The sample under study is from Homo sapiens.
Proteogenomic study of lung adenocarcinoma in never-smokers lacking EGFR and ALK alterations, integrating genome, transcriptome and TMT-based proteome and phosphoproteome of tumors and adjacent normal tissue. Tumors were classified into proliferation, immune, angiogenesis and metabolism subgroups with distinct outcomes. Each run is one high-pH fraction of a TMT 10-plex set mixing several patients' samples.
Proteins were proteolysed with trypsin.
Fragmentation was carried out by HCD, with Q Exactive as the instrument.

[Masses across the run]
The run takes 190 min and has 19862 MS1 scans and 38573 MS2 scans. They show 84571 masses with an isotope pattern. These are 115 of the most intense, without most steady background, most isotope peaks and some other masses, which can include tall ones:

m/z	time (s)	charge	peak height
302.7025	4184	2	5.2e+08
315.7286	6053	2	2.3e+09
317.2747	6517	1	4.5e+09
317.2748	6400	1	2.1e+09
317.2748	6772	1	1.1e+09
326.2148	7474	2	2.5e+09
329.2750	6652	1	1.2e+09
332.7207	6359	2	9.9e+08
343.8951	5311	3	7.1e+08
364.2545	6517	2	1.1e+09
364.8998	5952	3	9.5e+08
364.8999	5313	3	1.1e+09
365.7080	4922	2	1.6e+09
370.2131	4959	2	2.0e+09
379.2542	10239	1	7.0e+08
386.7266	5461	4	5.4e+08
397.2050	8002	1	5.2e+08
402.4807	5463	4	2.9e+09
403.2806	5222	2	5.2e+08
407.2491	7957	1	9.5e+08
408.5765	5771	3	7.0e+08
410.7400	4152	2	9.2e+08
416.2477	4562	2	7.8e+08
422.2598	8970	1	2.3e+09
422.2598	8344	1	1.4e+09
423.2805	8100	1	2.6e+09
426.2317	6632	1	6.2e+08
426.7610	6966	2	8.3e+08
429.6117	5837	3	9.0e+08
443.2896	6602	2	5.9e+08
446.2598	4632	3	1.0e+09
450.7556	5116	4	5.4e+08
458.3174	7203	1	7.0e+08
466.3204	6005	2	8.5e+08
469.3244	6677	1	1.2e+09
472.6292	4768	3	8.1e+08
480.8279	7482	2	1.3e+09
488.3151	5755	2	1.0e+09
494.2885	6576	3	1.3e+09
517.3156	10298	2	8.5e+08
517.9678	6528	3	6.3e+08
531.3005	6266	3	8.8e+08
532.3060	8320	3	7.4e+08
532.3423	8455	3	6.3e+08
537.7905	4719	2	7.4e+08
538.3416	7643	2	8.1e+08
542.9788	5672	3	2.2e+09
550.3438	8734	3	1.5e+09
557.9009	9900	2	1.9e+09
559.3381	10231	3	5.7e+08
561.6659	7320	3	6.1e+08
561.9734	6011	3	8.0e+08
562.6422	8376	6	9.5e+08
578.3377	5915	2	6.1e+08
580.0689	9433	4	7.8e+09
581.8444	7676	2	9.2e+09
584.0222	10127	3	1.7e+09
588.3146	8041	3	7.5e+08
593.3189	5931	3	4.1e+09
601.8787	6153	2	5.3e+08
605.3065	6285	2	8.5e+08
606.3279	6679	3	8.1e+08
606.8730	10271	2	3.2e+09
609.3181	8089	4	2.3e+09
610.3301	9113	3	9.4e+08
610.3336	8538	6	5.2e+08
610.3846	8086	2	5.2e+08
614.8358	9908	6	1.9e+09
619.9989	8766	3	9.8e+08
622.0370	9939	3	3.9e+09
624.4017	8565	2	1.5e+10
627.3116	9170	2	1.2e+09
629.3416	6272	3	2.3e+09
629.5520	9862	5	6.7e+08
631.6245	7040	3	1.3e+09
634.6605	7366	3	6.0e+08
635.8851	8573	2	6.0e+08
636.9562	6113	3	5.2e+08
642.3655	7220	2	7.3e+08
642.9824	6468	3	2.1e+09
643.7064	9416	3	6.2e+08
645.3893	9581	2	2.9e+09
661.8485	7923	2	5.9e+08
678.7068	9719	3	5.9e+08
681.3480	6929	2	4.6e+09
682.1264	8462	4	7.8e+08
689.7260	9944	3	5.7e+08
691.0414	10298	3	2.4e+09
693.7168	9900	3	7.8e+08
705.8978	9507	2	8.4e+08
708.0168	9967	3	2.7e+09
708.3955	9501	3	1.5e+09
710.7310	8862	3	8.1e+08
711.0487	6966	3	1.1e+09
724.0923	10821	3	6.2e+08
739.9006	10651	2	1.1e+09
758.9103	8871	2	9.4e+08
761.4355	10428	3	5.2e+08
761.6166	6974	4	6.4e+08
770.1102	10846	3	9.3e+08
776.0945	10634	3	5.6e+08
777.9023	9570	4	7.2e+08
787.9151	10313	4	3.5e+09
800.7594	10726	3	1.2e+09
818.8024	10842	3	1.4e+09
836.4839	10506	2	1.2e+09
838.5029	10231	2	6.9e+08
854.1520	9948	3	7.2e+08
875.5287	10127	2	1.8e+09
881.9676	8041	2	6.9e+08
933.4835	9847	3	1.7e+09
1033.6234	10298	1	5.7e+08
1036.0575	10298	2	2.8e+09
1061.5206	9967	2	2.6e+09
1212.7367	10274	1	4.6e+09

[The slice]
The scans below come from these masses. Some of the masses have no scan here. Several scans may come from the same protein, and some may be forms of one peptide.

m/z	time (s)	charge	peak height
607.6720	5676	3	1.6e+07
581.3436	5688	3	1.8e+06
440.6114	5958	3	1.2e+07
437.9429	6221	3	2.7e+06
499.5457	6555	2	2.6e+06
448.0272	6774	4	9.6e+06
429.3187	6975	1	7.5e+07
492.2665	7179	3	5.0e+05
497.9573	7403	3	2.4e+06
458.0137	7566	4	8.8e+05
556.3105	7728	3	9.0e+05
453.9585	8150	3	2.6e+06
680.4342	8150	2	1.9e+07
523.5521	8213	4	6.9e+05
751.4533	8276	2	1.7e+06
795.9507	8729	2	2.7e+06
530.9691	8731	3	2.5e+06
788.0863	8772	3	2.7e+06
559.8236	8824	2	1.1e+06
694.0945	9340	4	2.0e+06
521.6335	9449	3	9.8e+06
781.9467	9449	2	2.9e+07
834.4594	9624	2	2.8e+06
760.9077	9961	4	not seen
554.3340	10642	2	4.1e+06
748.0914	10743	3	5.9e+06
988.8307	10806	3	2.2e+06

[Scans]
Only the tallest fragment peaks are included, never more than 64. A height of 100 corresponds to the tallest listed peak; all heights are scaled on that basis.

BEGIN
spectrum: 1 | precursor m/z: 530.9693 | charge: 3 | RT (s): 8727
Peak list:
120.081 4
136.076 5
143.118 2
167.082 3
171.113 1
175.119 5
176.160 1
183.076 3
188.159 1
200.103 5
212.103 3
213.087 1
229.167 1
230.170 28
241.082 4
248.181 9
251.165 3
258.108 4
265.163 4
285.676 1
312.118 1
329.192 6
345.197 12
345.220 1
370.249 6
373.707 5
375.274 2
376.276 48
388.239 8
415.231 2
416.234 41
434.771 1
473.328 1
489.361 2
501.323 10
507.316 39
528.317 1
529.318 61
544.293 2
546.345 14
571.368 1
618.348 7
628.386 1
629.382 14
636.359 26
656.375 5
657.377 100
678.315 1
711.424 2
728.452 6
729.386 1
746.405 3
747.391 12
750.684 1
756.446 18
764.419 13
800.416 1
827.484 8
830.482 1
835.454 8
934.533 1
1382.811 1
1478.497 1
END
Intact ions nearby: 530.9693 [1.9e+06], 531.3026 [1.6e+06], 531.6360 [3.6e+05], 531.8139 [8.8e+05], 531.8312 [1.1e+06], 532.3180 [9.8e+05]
Top candidate: (tmt)-DALQVAQEMK(tmt)
Chance of being right: 0.99
Runners-up: none
Source protein: Ras-related protein Rab-34 (RAB34, Q9BZG1)
Fragment assignments: 143.12: int. VA-CO, 171.11: int. VA, 200.10: int. AQ, 230.17: intact tag, 258.11: int. QE, 345.20: b1, 373.71: y4-H2O^2+, 376.28: y1, 388.24: a2, 416.23: b2, 501.32: a3, 507.32: y2, 529.32: b3, 618.35: y3-H2O, 629.38: a4, 636.36: y3, 657.38: b4, 728.45: a5, 746.41: y4-H2O, 747.39: y4-NH3, 756.45: b5, 764.42: y4, 827.48: b6, 835.45: y5

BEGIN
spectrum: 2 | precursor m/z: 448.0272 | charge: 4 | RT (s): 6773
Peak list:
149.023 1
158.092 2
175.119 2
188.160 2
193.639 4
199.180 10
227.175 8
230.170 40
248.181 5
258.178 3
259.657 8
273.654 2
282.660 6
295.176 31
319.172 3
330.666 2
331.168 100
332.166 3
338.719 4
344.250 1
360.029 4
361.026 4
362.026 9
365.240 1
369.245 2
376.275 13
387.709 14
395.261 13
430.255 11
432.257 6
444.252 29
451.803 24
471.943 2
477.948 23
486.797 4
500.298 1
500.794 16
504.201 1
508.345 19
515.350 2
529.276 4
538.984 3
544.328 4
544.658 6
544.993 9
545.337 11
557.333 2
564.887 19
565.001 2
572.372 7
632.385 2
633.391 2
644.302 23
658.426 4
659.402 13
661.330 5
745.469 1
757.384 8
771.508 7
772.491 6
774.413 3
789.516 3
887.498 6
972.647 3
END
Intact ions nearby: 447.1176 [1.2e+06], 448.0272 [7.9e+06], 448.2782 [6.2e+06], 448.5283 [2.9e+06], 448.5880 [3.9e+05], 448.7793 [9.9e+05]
Top candidate: (tmt)-RC(cam)DIIIISGRK(tmt)
Chance of being right: 0.99
Runners-up: none
Source protein: Vigilin (HDLBP, Q00341)
Fragment assignments: 193.64: b1^2+, 199.18: int. II-CO, 227.18: int. II, 230.17: intact tag, 258.18: y2-NH3^2+, 273.65: b2^2+, 331.17: b3^2+, 338.72: y4^2+, 376.28: y1, 387.71: b4^2+, 395.26: y5^2+, 444.25: b5^2+, 451.80: y6^2+, 471.94: b10^3+, 500.79: b6^2+, 508.35: y7^2+, 515.35: y2-NH3, 529.28: b2-NH3, 557.33: b7^2+, 564.89: y8^2+, 572.37: y3-NH3, 644.30: b3-NH3, 658.43: y4-H2O, 659.40: y4-NH3, 661.33: b3, 757.38: b4-NH3, 771.51: y5-H2O, 772.49: y5-NH3, 774.41: b4, 789.52: y5, 887.50: b5

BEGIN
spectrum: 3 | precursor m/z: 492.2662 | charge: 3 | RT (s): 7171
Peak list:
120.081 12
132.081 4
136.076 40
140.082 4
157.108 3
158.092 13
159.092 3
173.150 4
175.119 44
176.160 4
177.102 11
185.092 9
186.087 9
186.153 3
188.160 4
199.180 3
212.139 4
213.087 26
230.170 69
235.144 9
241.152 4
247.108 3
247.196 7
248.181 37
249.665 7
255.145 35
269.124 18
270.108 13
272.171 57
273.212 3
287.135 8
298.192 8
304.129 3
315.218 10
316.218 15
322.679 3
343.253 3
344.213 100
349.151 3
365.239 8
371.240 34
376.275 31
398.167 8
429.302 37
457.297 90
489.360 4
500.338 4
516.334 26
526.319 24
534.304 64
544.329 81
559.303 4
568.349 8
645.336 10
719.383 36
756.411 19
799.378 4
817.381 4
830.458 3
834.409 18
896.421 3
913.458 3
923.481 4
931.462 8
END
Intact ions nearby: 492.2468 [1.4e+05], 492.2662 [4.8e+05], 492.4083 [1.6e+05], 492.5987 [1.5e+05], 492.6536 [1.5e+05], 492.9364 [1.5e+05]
Top candidate: (tmt)-NLSPDGQYVPR
Chance of being right: 0.99
Runners-up: none
Source protein: Anterior gradient protein 3 (AGR3, Q8TD06)
Fragment assignments: 136.08: immonium Y, 157.11: y1-H2O, 158.09: y1-NH3, 175.12: y1, 185.09: int. SP, 186.09: int. GQ, 213.09: int. PD, 230.17: intact tag, 255.15: y2-NH3, 270.11: int. PDG, 272.17: y2, 316.22: a1, 344.21: b1, 349.15: int. GQY, 371.24: y3, 398.17: int. PDGQ, 429.30: a2, 457.30: b2, 516.33: a3, 526.32: b3-H2O, 534.30: y4, 544.33: b3, 645.34: y5-NH3, 719.38: y6, 756.41: b5, 817.38: y7-NH3, 834.41: y7, 913.46: y8-H2O, 923.48: b7-H2O, 931.46: y8

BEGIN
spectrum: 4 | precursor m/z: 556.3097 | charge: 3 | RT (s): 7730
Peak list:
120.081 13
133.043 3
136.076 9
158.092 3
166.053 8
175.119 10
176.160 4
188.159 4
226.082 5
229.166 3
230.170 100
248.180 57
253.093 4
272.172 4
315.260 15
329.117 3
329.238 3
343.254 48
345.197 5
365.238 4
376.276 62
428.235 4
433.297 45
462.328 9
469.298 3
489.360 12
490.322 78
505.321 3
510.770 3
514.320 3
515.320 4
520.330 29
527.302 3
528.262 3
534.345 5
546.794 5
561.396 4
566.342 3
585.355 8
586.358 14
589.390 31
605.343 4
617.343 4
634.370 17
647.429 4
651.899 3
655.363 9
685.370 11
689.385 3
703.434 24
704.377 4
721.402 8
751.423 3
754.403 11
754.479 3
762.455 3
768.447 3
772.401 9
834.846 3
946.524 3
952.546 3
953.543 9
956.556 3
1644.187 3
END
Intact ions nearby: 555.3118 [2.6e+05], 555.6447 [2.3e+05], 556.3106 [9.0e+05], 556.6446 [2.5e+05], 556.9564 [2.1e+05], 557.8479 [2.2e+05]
Top candidate: (tmt)-IFVNQDSNSGK(tmt)
Chance of being right: 0.99
Runners-up: none
Source protein: Meckelin (TMEM67, Q5HYA8)
Fragment assignments: 120.08: immonium F, 230.17: intact tag, 315.26: a1, 343.25: b1, 376.28: y1, 433.30: y2, 462.33: a2, 490.32: b2, 520.33: y3, 561.40: a3, 589.39: b3, 617.34: y4-NH3, 634.37: y4, 703.43: b4, 704.38: y5-NH3, 721.40: y5, 946.52: b6

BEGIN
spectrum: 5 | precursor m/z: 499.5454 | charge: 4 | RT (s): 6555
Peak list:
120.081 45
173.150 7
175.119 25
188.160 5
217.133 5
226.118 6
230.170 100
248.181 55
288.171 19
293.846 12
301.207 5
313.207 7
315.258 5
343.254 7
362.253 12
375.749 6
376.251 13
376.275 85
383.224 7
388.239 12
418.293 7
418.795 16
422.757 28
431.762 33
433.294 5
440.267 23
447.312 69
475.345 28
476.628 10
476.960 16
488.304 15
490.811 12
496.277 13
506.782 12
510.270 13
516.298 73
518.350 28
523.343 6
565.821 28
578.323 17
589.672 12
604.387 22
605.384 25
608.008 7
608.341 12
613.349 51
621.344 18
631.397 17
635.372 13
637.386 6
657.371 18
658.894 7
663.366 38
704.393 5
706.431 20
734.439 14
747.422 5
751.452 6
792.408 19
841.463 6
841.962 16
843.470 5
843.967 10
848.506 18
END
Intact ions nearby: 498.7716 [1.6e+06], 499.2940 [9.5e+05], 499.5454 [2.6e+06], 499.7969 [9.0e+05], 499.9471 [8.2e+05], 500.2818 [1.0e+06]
Top candidate: no confident match

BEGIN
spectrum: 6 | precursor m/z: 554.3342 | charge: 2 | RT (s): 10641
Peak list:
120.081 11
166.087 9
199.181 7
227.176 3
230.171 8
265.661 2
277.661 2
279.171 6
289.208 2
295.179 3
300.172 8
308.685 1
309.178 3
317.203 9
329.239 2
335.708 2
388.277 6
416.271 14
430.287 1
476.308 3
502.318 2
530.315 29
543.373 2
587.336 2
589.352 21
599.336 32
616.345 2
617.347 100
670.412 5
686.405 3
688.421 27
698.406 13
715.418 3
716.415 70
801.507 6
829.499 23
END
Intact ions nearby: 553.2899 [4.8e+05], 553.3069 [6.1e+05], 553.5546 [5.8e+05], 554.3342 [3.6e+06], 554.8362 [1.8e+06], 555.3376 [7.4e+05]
Top candidate: (tmt)-SVNSVLLF
Chance of being right: 0.99
Runners-up: none
Source protein: Heterogeneous nuclear ribonucleoprotein L (HNRNPL, P14866)
Fragment assignments: 120.08: immonium F, 166.09: y1, 199.18: int. LL-CO, 227.18: int. LL, 230.17: intact tag, 279.17: y2, 289.21: a1, 317.20: b1, 388.28: a2, 416.27: b2, 502.32: a3, 530.32: b3, 589.35: a4, 599.34: b4-H2O, 617.35: b4, 688.42: a5, 698.41: b5-H2O, 716.42: b5, 801.51: a6, 829.50: b6

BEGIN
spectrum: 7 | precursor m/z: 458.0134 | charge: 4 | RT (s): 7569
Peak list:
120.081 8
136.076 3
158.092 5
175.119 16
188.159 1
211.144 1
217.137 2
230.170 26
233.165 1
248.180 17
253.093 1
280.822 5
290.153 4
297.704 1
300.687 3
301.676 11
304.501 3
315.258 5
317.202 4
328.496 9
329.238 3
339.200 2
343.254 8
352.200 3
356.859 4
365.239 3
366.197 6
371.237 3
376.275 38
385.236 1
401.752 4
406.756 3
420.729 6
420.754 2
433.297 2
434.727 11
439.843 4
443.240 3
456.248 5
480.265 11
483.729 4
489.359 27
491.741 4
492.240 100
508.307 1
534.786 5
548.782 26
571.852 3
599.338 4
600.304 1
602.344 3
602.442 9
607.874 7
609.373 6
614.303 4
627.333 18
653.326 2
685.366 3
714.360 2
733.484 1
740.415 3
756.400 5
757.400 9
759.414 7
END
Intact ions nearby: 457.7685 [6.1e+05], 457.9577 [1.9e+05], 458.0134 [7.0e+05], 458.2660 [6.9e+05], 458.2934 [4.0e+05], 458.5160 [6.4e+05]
Top candidate: (tmt)-RTDEHDLMLLK(tmt)
Chance of being right: 0.99
Runners-up: none
Source protein: Kallikrein-10 (KLK10, O43240)
Fragment assignments: 230.17: intact tag, 253.09: int. HD, 290.15: b5^3+, 301.68: b3^2+, 328.50: b6^3+, 366.20: b4^2+, 376.28: y1, 434.73: b5^2+, 483.73: b6-NH3^2+, 489.36: y2, 492.24: b6^2+, 548.78: b7^2+, 602.34: b3, 602.44: y3, 614.30: b8^2+, 714.36: b4-NH3, 733.48: y4

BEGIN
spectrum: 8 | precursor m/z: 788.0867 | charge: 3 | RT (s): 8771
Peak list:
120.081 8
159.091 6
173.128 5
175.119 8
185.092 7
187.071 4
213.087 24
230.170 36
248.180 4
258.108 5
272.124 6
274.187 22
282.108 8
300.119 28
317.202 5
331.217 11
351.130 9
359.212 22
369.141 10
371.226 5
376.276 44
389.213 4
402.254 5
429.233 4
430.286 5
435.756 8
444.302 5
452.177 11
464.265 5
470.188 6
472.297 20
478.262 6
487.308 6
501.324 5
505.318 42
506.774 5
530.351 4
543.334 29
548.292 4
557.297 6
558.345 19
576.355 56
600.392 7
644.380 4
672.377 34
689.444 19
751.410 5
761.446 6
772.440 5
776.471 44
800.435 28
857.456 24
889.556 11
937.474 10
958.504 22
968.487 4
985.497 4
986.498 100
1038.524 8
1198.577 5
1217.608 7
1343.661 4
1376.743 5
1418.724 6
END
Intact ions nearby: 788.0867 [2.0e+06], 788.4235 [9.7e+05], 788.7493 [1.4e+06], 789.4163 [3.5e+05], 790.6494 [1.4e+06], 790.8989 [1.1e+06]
Top candidate: (tmt)-ELAEQGEPDSSTLSLAEK(tmt)
Chance of being right: 0.99
Runners-up: none
Source protein: Supervillin (SVIL, O95425)
Fragment assignments: 185.09: int. PD-CO, 187.07: int. GE, 213.09: int. PD, 230.17: intact tag, 258.11: int. EQ, 282.11: int. PDS-H2O, 300.12: int. PDS, 331.22: a1, 359.21: b1, 376.28: y1, 444.30: a2, 472.30: b2, 487.31: y2-H2O, 505.32: y2, 543.33: b3, 558.35: y3-H2O, 576.36: y3, 644.38: a4, 672.38: b4, 689.44: y4, 772.44: a5, 776.47: y5, 800.44: b5, 857.46: b6, 889.56: y6, 937.47: y16-NH3^2+, 958.50: a7, 968.49: b7-H2O, 986.50: b7, 1198.58: b9, 1376.74: y11

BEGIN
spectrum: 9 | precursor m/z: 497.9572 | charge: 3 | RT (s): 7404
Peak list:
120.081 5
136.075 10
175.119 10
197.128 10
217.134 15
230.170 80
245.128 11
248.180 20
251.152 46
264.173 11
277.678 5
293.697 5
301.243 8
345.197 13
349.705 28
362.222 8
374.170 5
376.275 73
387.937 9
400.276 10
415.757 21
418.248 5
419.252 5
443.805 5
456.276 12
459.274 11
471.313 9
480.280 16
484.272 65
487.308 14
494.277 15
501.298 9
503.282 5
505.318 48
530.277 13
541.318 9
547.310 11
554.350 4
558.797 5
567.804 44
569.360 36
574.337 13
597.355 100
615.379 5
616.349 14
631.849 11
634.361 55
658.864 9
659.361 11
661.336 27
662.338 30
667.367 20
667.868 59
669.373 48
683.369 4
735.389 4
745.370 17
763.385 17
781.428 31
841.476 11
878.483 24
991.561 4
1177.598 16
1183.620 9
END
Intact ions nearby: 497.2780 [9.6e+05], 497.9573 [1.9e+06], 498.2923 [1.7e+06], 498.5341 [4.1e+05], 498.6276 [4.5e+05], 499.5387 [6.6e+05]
Top candidate: (tmt)-DRLPFEEK(tmt)
Chance of being right: 0.99
Runners-up: none
Source protein: Supervillin (SVIL, O95425)
Fragment assignments: 120.08: immonium F, 217.13: int. PF-CO, 230.17: intact tag, 245.13: int. PF, 251.15: b2^2+, 345.20: b1, 374.17: int. PFE, 376.28: y1, 484.27: b2-NH3, 487.31: y2-H2O, 494.28: b6^2+, 501.30: b2, 505.32: y2, 558.80: b7^2+, 574.34: y7^2+, 597.36: b3-NH3, 616.35: y3-H2O, 634.36: y3, 781.43: y4, 841.48: b5-NH3, 878.48: y5, 991.56: y6

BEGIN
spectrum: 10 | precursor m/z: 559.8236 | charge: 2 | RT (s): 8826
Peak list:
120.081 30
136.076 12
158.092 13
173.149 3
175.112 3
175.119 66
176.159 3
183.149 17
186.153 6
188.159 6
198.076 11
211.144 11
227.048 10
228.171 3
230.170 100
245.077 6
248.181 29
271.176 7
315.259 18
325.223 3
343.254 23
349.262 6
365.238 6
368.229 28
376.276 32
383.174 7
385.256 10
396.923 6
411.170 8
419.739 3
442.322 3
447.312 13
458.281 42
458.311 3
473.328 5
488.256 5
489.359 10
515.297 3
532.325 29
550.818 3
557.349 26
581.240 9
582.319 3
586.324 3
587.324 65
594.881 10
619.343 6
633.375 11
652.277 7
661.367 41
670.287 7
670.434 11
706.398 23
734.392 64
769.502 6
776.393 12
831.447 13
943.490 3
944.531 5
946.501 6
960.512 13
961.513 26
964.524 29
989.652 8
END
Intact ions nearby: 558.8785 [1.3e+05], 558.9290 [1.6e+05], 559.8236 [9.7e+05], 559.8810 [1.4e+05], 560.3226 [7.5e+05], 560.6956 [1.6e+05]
Top candidate: (tmt)-IDEFPIR
Chance of being right: 0.99
Runners-up: none
Source protein: Lysine-specific demethylase PHF2 (PHF2, O75151)
Fragment assignments: 120.08: immonium F, 158.09: y1-NH3, 175.12: y1, 183.15: int. PI-CO, 211.14: int. PI, 230.17: intact tag, 245.08: int. DE, 271.18: y2-NH3, 315.26: a1, 343.25: b1, 368.23: y3-NH3, 385.26: y3, 458.28: b2, 515.30: y4-NH3, 532.33: y4, 550.82: parent-H2O^2+, 587.32: b3, 661.37: y5, 706.40: a4, 734.39: b4, 776.39: y6, 831.45: b5, 944.53: b6

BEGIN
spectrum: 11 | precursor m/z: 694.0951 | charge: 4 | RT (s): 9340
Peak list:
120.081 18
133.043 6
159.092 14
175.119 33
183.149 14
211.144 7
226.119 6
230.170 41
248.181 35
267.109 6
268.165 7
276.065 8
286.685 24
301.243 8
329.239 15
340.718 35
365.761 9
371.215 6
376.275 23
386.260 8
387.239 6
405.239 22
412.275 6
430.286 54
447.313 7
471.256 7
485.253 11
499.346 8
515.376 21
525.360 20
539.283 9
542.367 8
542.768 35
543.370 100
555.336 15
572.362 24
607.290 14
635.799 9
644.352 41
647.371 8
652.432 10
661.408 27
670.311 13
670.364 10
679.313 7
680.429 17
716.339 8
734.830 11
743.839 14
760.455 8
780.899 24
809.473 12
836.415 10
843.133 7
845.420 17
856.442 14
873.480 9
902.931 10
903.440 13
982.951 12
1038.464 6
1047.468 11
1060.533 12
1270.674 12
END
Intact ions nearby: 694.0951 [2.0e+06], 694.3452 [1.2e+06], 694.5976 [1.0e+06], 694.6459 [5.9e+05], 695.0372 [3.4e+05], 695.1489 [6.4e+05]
Top candidate: (tmt)-VTIHEC(cam)DEGSEPLGFWDALGRR
Chance of being right: 0.99
Runners-up: none
Source protein: Supervillin (SVIL, O95425)
Fragment assignments: 120.08: immonium F, 133.04: immonium C(cam), 159.09: immonium W, 175.12: y1, 183.15: int. PL-CO, 211.14: int. PL, 230.17: intact tag, 267.11: int. HE, 268.17: int. PLG, 276.07: int. C(cam)D, 286.69: y5^2+, 301.24: a1, 329.24: b1, 340.72: b4^2+, 371.22: y3-NH3, 405.24: b5^2+, 412.28: b2-H2O, 430.29: b2, 485.25: b6^2+, 515.38: a3, 525.36: b3-H2O, 539.28: y9^2+, 542.77: b7^2+, 543.37: b3, 555.34: y5-NH3, 572.36: y5, 607.29: b8^2+, 635.80: b9^2+, 644.35: y11^2+, 652.43: a4, 670.31: b10-H2O^2+, 670.36: y6-NH3, 679.31: b10^2+, 680.43: b4, 716.34: int. PLGFWD, 734.83: b11-H2O^2+, 743.84: b11^2+, 780.90: y14^2+, 809.47: b5, 836.42: y15-H2O^2+, 845.42: y15^2+, 856.44: y7-NH3, 902.93: y16^2+, 903.44: y16^2+ isotope, 982.95: y17^2+, 1038.46: y18-H2O^2+, 1047.47: y18^2+, 1060.53: y9-NH3, 1270.67: y11-NH3

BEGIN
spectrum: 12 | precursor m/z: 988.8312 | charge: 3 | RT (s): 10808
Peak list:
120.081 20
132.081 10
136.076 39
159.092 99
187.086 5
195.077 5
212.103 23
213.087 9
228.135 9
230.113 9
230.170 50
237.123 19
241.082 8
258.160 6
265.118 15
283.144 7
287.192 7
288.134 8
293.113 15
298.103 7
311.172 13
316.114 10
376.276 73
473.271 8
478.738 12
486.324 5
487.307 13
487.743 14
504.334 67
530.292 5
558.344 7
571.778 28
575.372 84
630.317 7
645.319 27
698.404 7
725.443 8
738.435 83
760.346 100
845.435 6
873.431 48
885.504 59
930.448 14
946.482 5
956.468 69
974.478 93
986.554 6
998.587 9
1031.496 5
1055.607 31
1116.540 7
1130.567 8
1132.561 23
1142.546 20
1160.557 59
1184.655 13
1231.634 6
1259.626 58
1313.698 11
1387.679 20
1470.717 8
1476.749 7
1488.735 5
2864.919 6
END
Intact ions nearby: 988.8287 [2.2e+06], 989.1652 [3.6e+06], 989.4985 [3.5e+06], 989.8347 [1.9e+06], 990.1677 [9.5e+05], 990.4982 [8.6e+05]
Top candidate: (tmt)-GWGDDITWVQTYEEGLFYAQK(tmt)
Chance of being right: 0.99
Runners-up: none
Source protein: Anterior gradient protein 3 (AGR3, Q8TD06)
Fragment assignments: 120.08: immonium F, 136.08: immonium Y, 159.09: immonium W, 212.10: int. QT-H2O, 228.14: int. VQ, 230.11: int. QT, 230.17: intact tag, 237.12: int. TY-CO, 265.12: int. TY, 287.19: b1, 288.13: int. TW, 293.11: int. YE, 298.10: int. EEG-H2O, 316.11: int. EEG, 376.28: y1, 473.27: b2, 486.32: y2-H2O, 487.31: y2-NH3, 504.33: y2, 530.29: b3, 558.34: y3-NH3, 575.37: y3, 645.32: b4, 738.44: y4, 760.35: b5, 845.44: a6, 873.43: b6, 885.50: y5, 946.48: a7, 956.47: b7-H2O, 974.48: b7, 998.59: y6, 1055.61: y7, 1132.56: a8, 1142.55: b8-H2O, 1160.56: b8, 1184.66: y8, 1231.63: a9, 1259.63: b9, 1313.70: y9, 1387.68: b10, 1470.72: b11-H2O, 1476.75: y10, 1488.74: b11

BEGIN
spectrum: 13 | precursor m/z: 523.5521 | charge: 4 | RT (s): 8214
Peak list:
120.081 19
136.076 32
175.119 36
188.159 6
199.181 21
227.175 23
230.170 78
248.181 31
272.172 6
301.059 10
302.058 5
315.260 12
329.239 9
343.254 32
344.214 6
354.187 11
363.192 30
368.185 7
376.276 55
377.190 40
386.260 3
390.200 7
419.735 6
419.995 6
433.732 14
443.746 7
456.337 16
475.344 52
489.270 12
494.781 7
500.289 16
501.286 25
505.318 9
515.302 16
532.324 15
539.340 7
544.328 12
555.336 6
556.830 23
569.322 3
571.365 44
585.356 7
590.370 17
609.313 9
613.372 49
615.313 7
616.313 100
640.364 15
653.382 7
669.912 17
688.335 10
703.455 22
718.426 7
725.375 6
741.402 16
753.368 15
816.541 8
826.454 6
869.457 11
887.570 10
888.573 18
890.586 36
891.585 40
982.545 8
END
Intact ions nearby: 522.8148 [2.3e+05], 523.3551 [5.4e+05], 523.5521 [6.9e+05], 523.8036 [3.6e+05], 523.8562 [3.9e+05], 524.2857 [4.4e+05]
Top candidate: (tmt)-VGDDHLLLLQGEQLRR
Chance of being right: 0.99
Runners-up: none
Source protein: Kallikrein-10 (KLK10, O43240)
Fragment assignments: 175.12: y1, 230.17: intact tag, 329.24: b1, 368.19: b5-H2O^2+, 377.19: b5^2+, 386.26: b2, 433.73: b6^2+, 443.75: y7^2+, 500.29: y8^2+, 501.29: b3, 555.34: y4-NH3, 556.83: y9^2+, 569.32: y14^3+, 613.37: y10^2+, 616.31: b4, 669.91: y11^2+, 725.38: a5, 741.40: y6-NH3, 753.37: b5, 869.46: y7-NH3, 982.55: y8-NH3

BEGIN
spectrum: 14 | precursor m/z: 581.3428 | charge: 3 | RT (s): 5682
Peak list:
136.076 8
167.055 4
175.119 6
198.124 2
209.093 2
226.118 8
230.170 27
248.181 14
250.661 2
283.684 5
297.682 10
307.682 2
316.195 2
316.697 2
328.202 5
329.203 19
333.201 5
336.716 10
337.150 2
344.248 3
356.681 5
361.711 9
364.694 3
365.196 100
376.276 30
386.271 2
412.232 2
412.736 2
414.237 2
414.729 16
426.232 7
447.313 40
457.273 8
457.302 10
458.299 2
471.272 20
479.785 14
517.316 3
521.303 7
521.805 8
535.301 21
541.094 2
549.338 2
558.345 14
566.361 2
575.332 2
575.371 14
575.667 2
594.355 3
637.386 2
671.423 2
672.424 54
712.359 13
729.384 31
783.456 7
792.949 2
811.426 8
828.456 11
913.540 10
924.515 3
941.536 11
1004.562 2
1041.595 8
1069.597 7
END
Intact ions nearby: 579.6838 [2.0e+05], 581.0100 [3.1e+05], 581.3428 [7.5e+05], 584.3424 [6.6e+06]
Top candidate: (tmt)-RNNDVLQPQAK(tmt) isolated at M+1
Chance of being right: 0.99
Runners-up: none
Source protein: Rho GTPase-activating protein 9 (ARHGAP9, Q9BRR9)
Fragment assignments: 198.12: int. QP-CO, 226.12: int. QP, 230.17: intact tag, 250.66: b2^2+, 307.68: b3^2+, 328.20: y4-NH3^2+, 336.72: y4^2+, 356.68: b4-NH3^2+, 365.20: b4^2+, 376.28: y1, 386.27: b1, 414.73: b5^2+, 447.31: y2, 471.27: b6^2+, 535.30: b7^2+, 558.35: y3-NH3, 575.33: parent-NH3^3+, 575.37: y3, 575.67: parent-NH3^3+ isotope, 672.42: y4, 712.36: b4-NH3, 729.38: b4, 783.46: y5-NH3, 811.43: b5-NH3, 828.46: b5, 913.54: a6, 924.52: b6-NH3, 941.54: b6, 1041.60: a7, 1069.60: b7

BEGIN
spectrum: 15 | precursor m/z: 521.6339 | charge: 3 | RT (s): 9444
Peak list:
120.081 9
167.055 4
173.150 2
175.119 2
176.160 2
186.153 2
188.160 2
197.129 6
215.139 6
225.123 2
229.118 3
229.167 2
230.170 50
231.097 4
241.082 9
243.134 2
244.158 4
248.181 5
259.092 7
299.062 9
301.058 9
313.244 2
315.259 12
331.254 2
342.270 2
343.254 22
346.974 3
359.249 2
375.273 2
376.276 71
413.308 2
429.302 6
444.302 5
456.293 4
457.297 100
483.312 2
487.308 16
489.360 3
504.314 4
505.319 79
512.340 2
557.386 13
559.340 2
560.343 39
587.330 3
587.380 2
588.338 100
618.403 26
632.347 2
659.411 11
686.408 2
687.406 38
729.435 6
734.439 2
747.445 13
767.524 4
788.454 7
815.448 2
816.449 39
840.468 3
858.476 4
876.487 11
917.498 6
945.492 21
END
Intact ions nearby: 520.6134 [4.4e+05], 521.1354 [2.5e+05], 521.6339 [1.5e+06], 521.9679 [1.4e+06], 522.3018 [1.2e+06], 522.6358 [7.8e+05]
Top candidate: (tmt)-INMVEELEK(tmt)
Chance of being right: 0.99
Runners-up: none
Source protein: Lysine--tRNA ligase (KARS1, Q15046)
Fragment assignments: 215.14: int. EL-CO, 225.12: int. EL-H2O, 229.12: int. VE, 230.17: intact tag, 231.10: int. EE-CO, 241.08: int. EE-H2O, 243.13: int. EL, 244.16: y2-H2O^2+, 259.09: int. EE, 315.26: a1, 343.25: b1, 359.25: y1-NH3, 376.28: y1, 429.30: a2, 457.30: b2, 487.31: y2-H2O, 505.32: y2, 560.34: a3, 588.34: b3, 618.40: y3, 659.41: a4, 687.41: b4, 729.44: y4-H2O, 747.45: y4, 788.45: a5, 816.45: b5, 858.48: y5-H2O, 876.49: y5, 917.50: a6, 945.49: b6

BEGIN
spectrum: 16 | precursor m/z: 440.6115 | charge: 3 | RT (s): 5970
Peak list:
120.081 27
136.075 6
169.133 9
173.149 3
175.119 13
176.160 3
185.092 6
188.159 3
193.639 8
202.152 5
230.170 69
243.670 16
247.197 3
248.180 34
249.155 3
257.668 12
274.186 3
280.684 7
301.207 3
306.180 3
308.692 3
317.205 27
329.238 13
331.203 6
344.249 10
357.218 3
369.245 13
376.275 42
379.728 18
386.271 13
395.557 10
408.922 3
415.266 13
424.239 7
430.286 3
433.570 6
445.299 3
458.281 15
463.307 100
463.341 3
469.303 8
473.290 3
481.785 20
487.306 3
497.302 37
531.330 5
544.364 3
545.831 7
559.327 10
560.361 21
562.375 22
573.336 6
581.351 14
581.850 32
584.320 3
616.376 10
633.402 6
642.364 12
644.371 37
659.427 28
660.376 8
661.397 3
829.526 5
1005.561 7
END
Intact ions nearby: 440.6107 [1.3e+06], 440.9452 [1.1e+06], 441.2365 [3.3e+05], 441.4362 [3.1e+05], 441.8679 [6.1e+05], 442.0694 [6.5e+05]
Top candidate: (tmt)-RQFPVSK(tmt)
Chance of being right: 0.99
Runners-up: none
Source protein: Plasma alpha-L-fucosidase (FUCA2, Q9BTY2)
Fragment assignments: 120.08: immonium F, 193.64: b1^2+, 230.17: intact tag, 249.16: b2-NH3^2+, 257.67: b2^2+, 331.20: b3^2+, 376.28: y1, 379.73: b4^2+, 386.27: b1, 445.30: y2-H2O, 463.31: y2, 497.30: b2-NH3, 544.36: y3-H2O, 562.38: y3, 633.40: a3, 644.37: b3-NH3, 659.43: y4, 661.40: b3

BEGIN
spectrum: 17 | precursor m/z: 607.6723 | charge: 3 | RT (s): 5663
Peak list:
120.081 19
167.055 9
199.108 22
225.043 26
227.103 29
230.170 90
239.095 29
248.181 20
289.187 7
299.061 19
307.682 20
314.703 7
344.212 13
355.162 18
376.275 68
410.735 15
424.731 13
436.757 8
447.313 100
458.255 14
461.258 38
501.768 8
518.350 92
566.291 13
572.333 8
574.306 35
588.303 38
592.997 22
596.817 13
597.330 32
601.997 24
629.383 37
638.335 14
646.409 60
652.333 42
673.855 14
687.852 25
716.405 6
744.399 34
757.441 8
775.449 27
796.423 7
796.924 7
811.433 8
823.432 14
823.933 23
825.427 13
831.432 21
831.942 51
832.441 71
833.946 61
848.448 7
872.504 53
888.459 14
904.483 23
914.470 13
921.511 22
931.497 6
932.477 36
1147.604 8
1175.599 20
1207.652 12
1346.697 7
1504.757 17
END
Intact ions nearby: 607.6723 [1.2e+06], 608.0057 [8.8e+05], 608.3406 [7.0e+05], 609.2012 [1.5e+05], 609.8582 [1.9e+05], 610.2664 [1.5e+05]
Top candidate: (tmt)-NNRFSTPEQAAK(tmt)
Chance of being right: 0.99
Runners-up: none
Source protein: Heterogeneous nuclear ribonucleoprotein L (HNRNPL, P14866)
Fragment assignments: 120.08: immonium F, 199.11: int. TP, 227.10: int. PE, 230.17: intact tag, 307.68: b3^2+, 344.21: b1, 355.16: int. PEQ, 376.28: y1, 424.73: b5^2+, 436.76: y6^2+, 447.31: y2, 458.26: b2, 518.35: y3, 588.30: b8^2+, 597.33: b3-NH3, 602.00: parent-NH3^3+, 629.38: y4-NH3, 646.41: y4, 652.33: b9^2+, 687.85: b10^2+, 744.40: b4-NH3, 757.44: y5-H2O, 775.45: y5, 831.43: b5-NH3, 872.50: y6, 931.50: b6-H2O, 932.48: b6-NH3, 1147.60: a8, 1175.60: b8, 1207.65: y9

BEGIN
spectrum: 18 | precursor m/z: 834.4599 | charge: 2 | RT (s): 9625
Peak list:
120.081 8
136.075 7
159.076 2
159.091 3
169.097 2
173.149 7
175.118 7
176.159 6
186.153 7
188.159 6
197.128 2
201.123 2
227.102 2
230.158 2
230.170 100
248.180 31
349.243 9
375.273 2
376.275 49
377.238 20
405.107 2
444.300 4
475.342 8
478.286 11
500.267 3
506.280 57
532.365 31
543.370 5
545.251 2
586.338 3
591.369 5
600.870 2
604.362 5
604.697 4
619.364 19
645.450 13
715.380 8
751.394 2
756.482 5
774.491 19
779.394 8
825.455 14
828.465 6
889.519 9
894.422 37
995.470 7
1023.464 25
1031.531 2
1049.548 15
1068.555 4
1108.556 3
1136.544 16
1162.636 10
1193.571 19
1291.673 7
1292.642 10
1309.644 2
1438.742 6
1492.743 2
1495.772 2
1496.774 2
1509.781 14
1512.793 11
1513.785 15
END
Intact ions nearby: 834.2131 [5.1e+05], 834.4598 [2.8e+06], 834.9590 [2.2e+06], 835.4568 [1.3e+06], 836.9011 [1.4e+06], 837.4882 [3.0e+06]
Top candidate: (tmt)-FEIC(cam)DELGVK(tmt)
Chance of being right: 0.99
Runners-up: none
Source protein: Heterogeneous nuclear ribonucleoprotein L (HNRNPL, P14866)
Fragment assignments: 120.08: immonium F, 230.17: intact tag, 349.24: a1, 376.28: y1, 377.24: b1, 405.11: int. C(cam)DE, 475.34: y2, 478.29: a2, 506.28: b2, 532.37: y3, 591.37: a3, 619.36: b3, 645.45: y4, 756.48: y5-H2O, 774.49: y5, 779.39: b4, 825.46: parent-H2O^2+, 889.52: y6, 894.42: b5, 995.47: a6, 1023.46: b6, 1031.53: y7-H2O, 1049.55: y7, 1108.56: a7, 1136.54: b7, 1162.64: y8, 1193.57: b8, 1291.67: y9, 1292.64: b9

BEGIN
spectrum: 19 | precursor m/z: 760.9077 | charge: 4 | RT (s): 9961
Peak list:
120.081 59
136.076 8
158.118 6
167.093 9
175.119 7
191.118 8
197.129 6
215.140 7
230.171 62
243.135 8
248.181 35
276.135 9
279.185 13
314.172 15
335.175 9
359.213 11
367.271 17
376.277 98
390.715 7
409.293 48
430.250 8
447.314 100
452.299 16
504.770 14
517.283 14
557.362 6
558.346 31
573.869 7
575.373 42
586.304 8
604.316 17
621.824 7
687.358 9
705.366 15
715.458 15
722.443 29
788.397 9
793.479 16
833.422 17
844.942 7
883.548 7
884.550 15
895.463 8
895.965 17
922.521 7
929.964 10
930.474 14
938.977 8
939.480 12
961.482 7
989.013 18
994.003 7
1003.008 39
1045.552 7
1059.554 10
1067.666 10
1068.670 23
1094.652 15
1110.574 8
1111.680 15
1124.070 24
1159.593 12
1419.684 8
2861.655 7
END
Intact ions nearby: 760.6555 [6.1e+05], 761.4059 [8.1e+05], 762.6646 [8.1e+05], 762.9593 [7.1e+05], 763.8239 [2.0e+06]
Top candidate: (tmt)-EASSTQQETIDRLTSQLEAFQAK(tmt) isolated at M+1
Chance of being right: 0.99
Runners-up: none
Source protein: Coiled-coil domain-containing protein 69 (CCDC69, A6NI79)
Fragment assignments: 120.08: immonium F, 197.13: int. TI-H2O, 215.14: int. TI, 230.17: intact tag, 243.14: int. LE, 276.14: int. FQ, 314.17: int. LEA, 359.21: b1, 376.28: y1, 430.25: b2, 447.31: y2, 517.28: b3, 557.36: y3-H2O, 558.35: y3-NH3, 575.37: y3, 586.30: b4-H2O, 604.32: b4, 687.36: b5-H2O, 705.37: b5, 722.44: y4, 788.40: b12^2+, 793.48: y5, 833.42: b6, 844.94: b13^2+, 895.46: b14^2+, 895.97: b14^2+ isotope, 922.52: y6, 930.47: b15-NH3^2+, 938.98: b15^2+, 939.48: b15^2+ isotope, 961.48: b7, 994.00: b16-H2O^2+, 1003.01: b16^2+, 1059.55: b17^2+, 1124.07: b18^2+, 1159.59: b19^2+, 1419.68: b11

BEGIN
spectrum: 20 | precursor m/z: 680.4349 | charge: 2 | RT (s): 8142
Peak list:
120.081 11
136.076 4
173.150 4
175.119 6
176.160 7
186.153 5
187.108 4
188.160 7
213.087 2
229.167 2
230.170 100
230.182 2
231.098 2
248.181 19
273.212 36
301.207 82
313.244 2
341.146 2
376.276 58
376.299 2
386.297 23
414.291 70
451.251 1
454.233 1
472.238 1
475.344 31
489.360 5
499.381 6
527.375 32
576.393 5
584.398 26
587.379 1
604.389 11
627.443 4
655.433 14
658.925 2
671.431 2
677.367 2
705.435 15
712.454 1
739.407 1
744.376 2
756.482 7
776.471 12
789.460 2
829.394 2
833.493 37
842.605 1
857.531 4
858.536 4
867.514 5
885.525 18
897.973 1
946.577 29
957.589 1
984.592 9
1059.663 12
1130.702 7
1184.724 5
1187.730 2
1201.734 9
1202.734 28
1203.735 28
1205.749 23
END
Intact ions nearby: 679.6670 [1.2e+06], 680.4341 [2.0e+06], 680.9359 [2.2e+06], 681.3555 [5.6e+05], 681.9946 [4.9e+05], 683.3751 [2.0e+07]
Top candidate: (tmt)-AILGATEVK(tmt)
Chance of being right: 0.99
Runners-up: none
Source protein: Plasma alpha-L-fucosidase (FUCA2, Q9BTY2)
Fragment assignments: 213.09: int. TE-H2O, 230.17: intact tag, 231.10: int. TE, 273.21: a1, 301.21: b1, 376.28: y1, 386.30: a2, 414.29: b2, 475.34: y2, 499.38: a3, 527.38: b3, 584.40: b4, 604.39: y3, 627.44: a5, 655.43: b5, 671.43: parent-H2O^2+, 705.44: y4, 756.48: b6, 776.47: y5, 833.49: y6, 857.53: a7, 867.51: b7-H2O, 885.53: b7, 946.58: y7, 984.59: b8, 1059.66: y8

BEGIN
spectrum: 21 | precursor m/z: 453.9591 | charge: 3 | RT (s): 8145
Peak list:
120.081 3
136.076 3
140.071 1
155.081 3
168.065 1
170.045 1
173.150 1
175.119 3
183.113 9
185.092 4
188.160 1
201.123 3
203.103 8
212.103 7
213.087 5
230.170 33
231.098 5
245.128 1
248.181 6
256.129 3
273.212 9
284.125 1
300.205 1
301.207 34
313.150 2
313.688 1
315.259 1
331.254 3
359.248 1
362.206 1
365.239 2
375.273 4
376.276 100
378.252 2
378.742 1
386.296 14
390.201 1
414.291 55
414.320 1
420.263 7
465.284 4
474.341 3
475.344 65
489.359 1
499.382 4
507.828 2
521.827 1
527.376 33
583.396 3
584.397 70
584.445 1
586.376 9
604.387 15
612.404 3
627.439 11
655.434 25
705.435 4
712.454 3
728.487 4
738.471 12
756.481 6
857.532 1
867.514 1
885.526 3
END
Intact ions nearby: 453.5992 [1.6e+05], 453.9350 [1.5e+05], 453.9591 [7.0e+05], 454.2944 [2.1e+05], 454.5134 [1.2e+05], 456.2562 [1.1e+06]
The same neutral mass as scan 20, at another charge and at about the same time. Recurring here: that scan's b4, b5, b6, b7, y1, y2, y3 and y4.
Top candidate: (tmt)-AILGATEVK(tmt)
Chance of being right: 0.99
Runners-up: none
Source protein: Plasma alpha-L-fucosidase (FUCA2, Q9BTY2)
Fragment assignments: 203.10: int. TE-CO, 213.09: int. TE-H2O, 230.17: intact tag, 231.10: int. TE, 273.21: a1, 301.21: b1, 359.25: y1-NH3, 376.28: y1, 386.30: a2, 414.29: b2, 465.28: y7-NH3^2+, 475.34: y2, 499.38: a3, 527.38: b3, 584.40: b4, 586.38: y3-H2O, 604.39: y3, 627.44: a5, 655.43: b5, 705.44: y4, 728.49: a6, 738.47: b6-H2O, 756.48: b6, 857.53: a7, 867.51: b7-H2O, 885.53: b7

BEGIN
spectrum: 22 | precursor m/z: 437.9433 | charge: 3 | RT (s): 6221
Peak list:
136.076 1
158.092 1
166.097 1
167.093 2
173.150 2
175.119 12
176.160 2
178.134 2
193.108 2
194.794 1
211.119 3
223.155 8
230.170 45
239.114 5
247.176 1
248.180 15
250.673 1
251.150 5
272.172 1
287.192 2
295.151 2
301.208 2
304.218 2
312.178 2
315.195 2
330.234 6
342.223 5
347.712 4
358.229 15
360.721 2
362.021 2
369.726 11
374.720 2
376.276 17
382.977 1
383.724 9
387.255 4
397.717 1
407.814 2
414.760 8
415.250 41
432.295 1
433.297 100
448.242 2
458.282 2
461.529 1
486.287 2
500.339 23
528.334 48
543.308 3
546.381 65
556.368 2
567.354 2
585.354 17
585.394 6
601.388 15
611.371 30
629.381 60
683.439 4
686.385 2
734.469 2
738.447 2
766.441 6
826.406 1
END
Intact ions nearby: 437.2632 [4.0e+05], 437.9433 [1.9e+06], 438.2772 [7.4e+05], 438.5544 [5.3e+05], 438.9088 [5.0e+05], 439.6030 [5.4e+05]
Top candidate: (tmt)-QGLTHLGK(tmt)
Chance of being right: 0.99
Runners-up: none
Source protein: 26S proteasome non-ATPase regulatory subunit 2 (PSMD2, Q13200)
Fragment assignments: 211.12: int. TH-CO, 223.16: int. HL-CO, 230.17: intact tag, 239.11: int. TH, 251.15: int. HL, 330.23: a1, 342.22: y4^2+, 358.23: b1, 374.72: b5-H2O^2+, 376.28: y1, 383.72: b5^2+, 387.26: a2, 415.25: b2, 433.30: y2, 500.34: a3, 528.33: b3, 546.38: y3, 601.39: a4, 611.37: b4-H2O, 629.38: b4, 683.44: y4, 738.45: a5, 766.44: b5

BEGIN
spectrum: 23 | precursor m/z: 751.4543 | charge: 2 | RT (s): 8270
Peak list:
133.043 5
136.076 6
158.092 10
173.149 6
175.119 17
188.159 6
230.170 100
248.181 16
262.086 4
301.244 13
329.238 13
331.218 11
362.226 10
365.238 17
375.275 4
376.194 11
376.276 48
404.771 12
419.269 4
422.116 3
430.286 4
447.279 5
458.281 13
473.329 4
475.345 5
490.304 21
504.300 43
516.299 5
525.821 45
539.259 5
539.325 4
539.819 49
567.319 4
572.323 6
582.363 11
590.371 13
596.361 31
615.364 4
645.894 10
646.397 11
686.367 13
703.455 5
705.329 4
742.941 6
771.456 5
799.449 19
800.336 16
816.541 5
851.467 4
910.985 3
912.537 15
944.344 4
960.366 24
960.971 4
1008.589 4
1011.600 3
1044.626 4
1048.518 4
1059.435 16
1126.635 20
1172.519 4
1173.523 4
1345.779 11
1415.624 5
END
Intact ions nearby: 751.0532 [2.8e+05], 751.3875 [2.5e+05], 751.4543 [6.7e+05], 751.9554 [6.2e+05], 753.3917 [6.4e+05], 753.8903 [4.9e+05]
Top candidate: (tmt)-VENNLIVDK(tmt)
Chance of being right: 0.99
Runners-up: none
Source protein: Cyclin-dependent kinase 13 (CDK13, Q14004)
Fragment assignments: 230.17: intact tag, 301.24: a1, 329.24: b1, 376.28: y1, 430.29: a2, 458.28: b2, 572.32: b3, 590.37: y3, 686.37: b4, 703.46: y4, 742.94: parent-NH3^2+, 771.46: a5, 799.45: b5, 816.54: y5, 912.54: b6, 1011.60: b7, 1044.63: y7, 1126.64: b8

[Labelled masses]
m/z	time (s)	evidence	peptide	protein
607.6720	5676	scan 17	(tmt)-NNRFSTPEQAAK(tmt)	HNRNPL
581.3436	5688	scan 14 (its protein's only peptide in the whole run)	(tmt)-RNNDVLQPQAK(tmt) isolated at M+1	ARHGAP9 (rests on one peptide)
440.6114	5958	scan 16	(tmt)-RQFPVSK(tmt)	FUCA2
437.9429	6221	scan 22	(tmt)-QGLTHLGK(tmt)	PSMD2
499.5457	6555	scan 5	unknown	-
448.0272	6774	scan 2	(tmt)-RC(cam)DIIIISGRK(tmt)	HDLBP
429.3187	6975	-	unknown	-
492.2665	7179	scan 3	(tmt)-NLSPDGQYVPR	AGR3
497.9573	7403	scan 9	(tmt)-DRLPFEEK(tmt)	SVIL
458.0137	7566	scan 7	(tmt)-RTDEHDLMLLK(tmt)	KLK10
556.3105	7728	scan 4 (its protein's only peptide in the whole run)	(tmt)-IFVNQDSNSGK(tmt)	TMEM67 (rests on one peptide)
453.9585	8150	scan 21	(tmt)-AILGATEVK(tmt)	FUCA2
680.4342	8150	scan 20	(tmt)-AILGATEVK(tmt)	FUCA2
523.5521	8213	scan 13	(tmt)-VGDDHLLLLQGEQLRR	KLK10
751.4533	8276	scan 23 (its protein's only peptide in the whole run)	(tmt)-VENNLIVDK(tmt)	CDK13 (rests on one peptide)
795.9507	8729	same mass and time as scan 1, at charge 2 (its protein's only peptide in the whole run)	(tmt)-DALQVAQEMK(tmt)	RAB34 (rests on one peptide)
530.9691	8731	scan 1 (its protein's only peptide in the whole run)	(tmt)-DALQVAQEMK(tmt)	RAB34 (rests on one peptide)
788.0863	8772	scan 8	(tmt)-ELAEQGEPDSSTLSLAEK(tmt)	SVIL
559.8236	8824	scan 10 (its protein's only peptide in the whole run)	(tmt)-IDEFPIR	PHF2 (rests on one peptide)
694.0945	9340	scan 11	(tmt)-VTIHEC(cam)DEGSEPLGFWDALGRR	SVIL
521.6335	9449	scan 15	(tmt)-INMVEELEK(tmt)	KARS1
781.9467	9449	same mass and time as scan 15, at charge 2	(tmt)-INMVEELEK(tmt)	KARS1
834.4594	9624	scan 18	(tmt)-FEIC(cam)DELGVK(tmt)	HNRNPL
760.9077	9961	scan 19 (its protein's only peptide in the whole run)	(tmt)-EASSTQQETIDRLTSQLEAFQAK(tmt) isolated at M+1	CCDC69 (rests on one peptide)
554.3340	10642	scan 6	(tmt)-SVNSVLLF	HNRNPL
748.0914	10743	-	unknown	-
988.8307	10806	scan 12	(tmt)-GWGDDITWVQTYEEGLFYAQK(tmt)	AGR3

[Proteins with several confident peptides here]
- Scans 3 and 12: 2 peptides of Anterior gradient protein 3 (AGR3, Q8TD06). These scans cover residues 37-57 and 108-118 of its 166 residues.
- Scans 6, 17 and 18: 3 peptides of Heterogeneous nuclear ribonucleoprotein L (HNRNPL, P14866). These scans cover residues 190-197, 482-493 and 518-527 of its 589 residues.
- Scans 7 and 13: 2 peptides of Kallikrein-10 (KLK10, O43240). These scans cover residues 96-111 and 132-142 of its 276 residues.
- Scans 8, 9 and 11: 3 peptides of Supervillin (SVIL, O95425). These scans cover residues 801-818, 1033-1040 and 1961-1982 of its 2214 residues.
- Scans 16, 20 and 21: 2 peptides of Plasma alpha-L-fucosidase (FUCA2, Q9BTY2). These scans cover residues 202-208 and 415-423 of its 467 residues.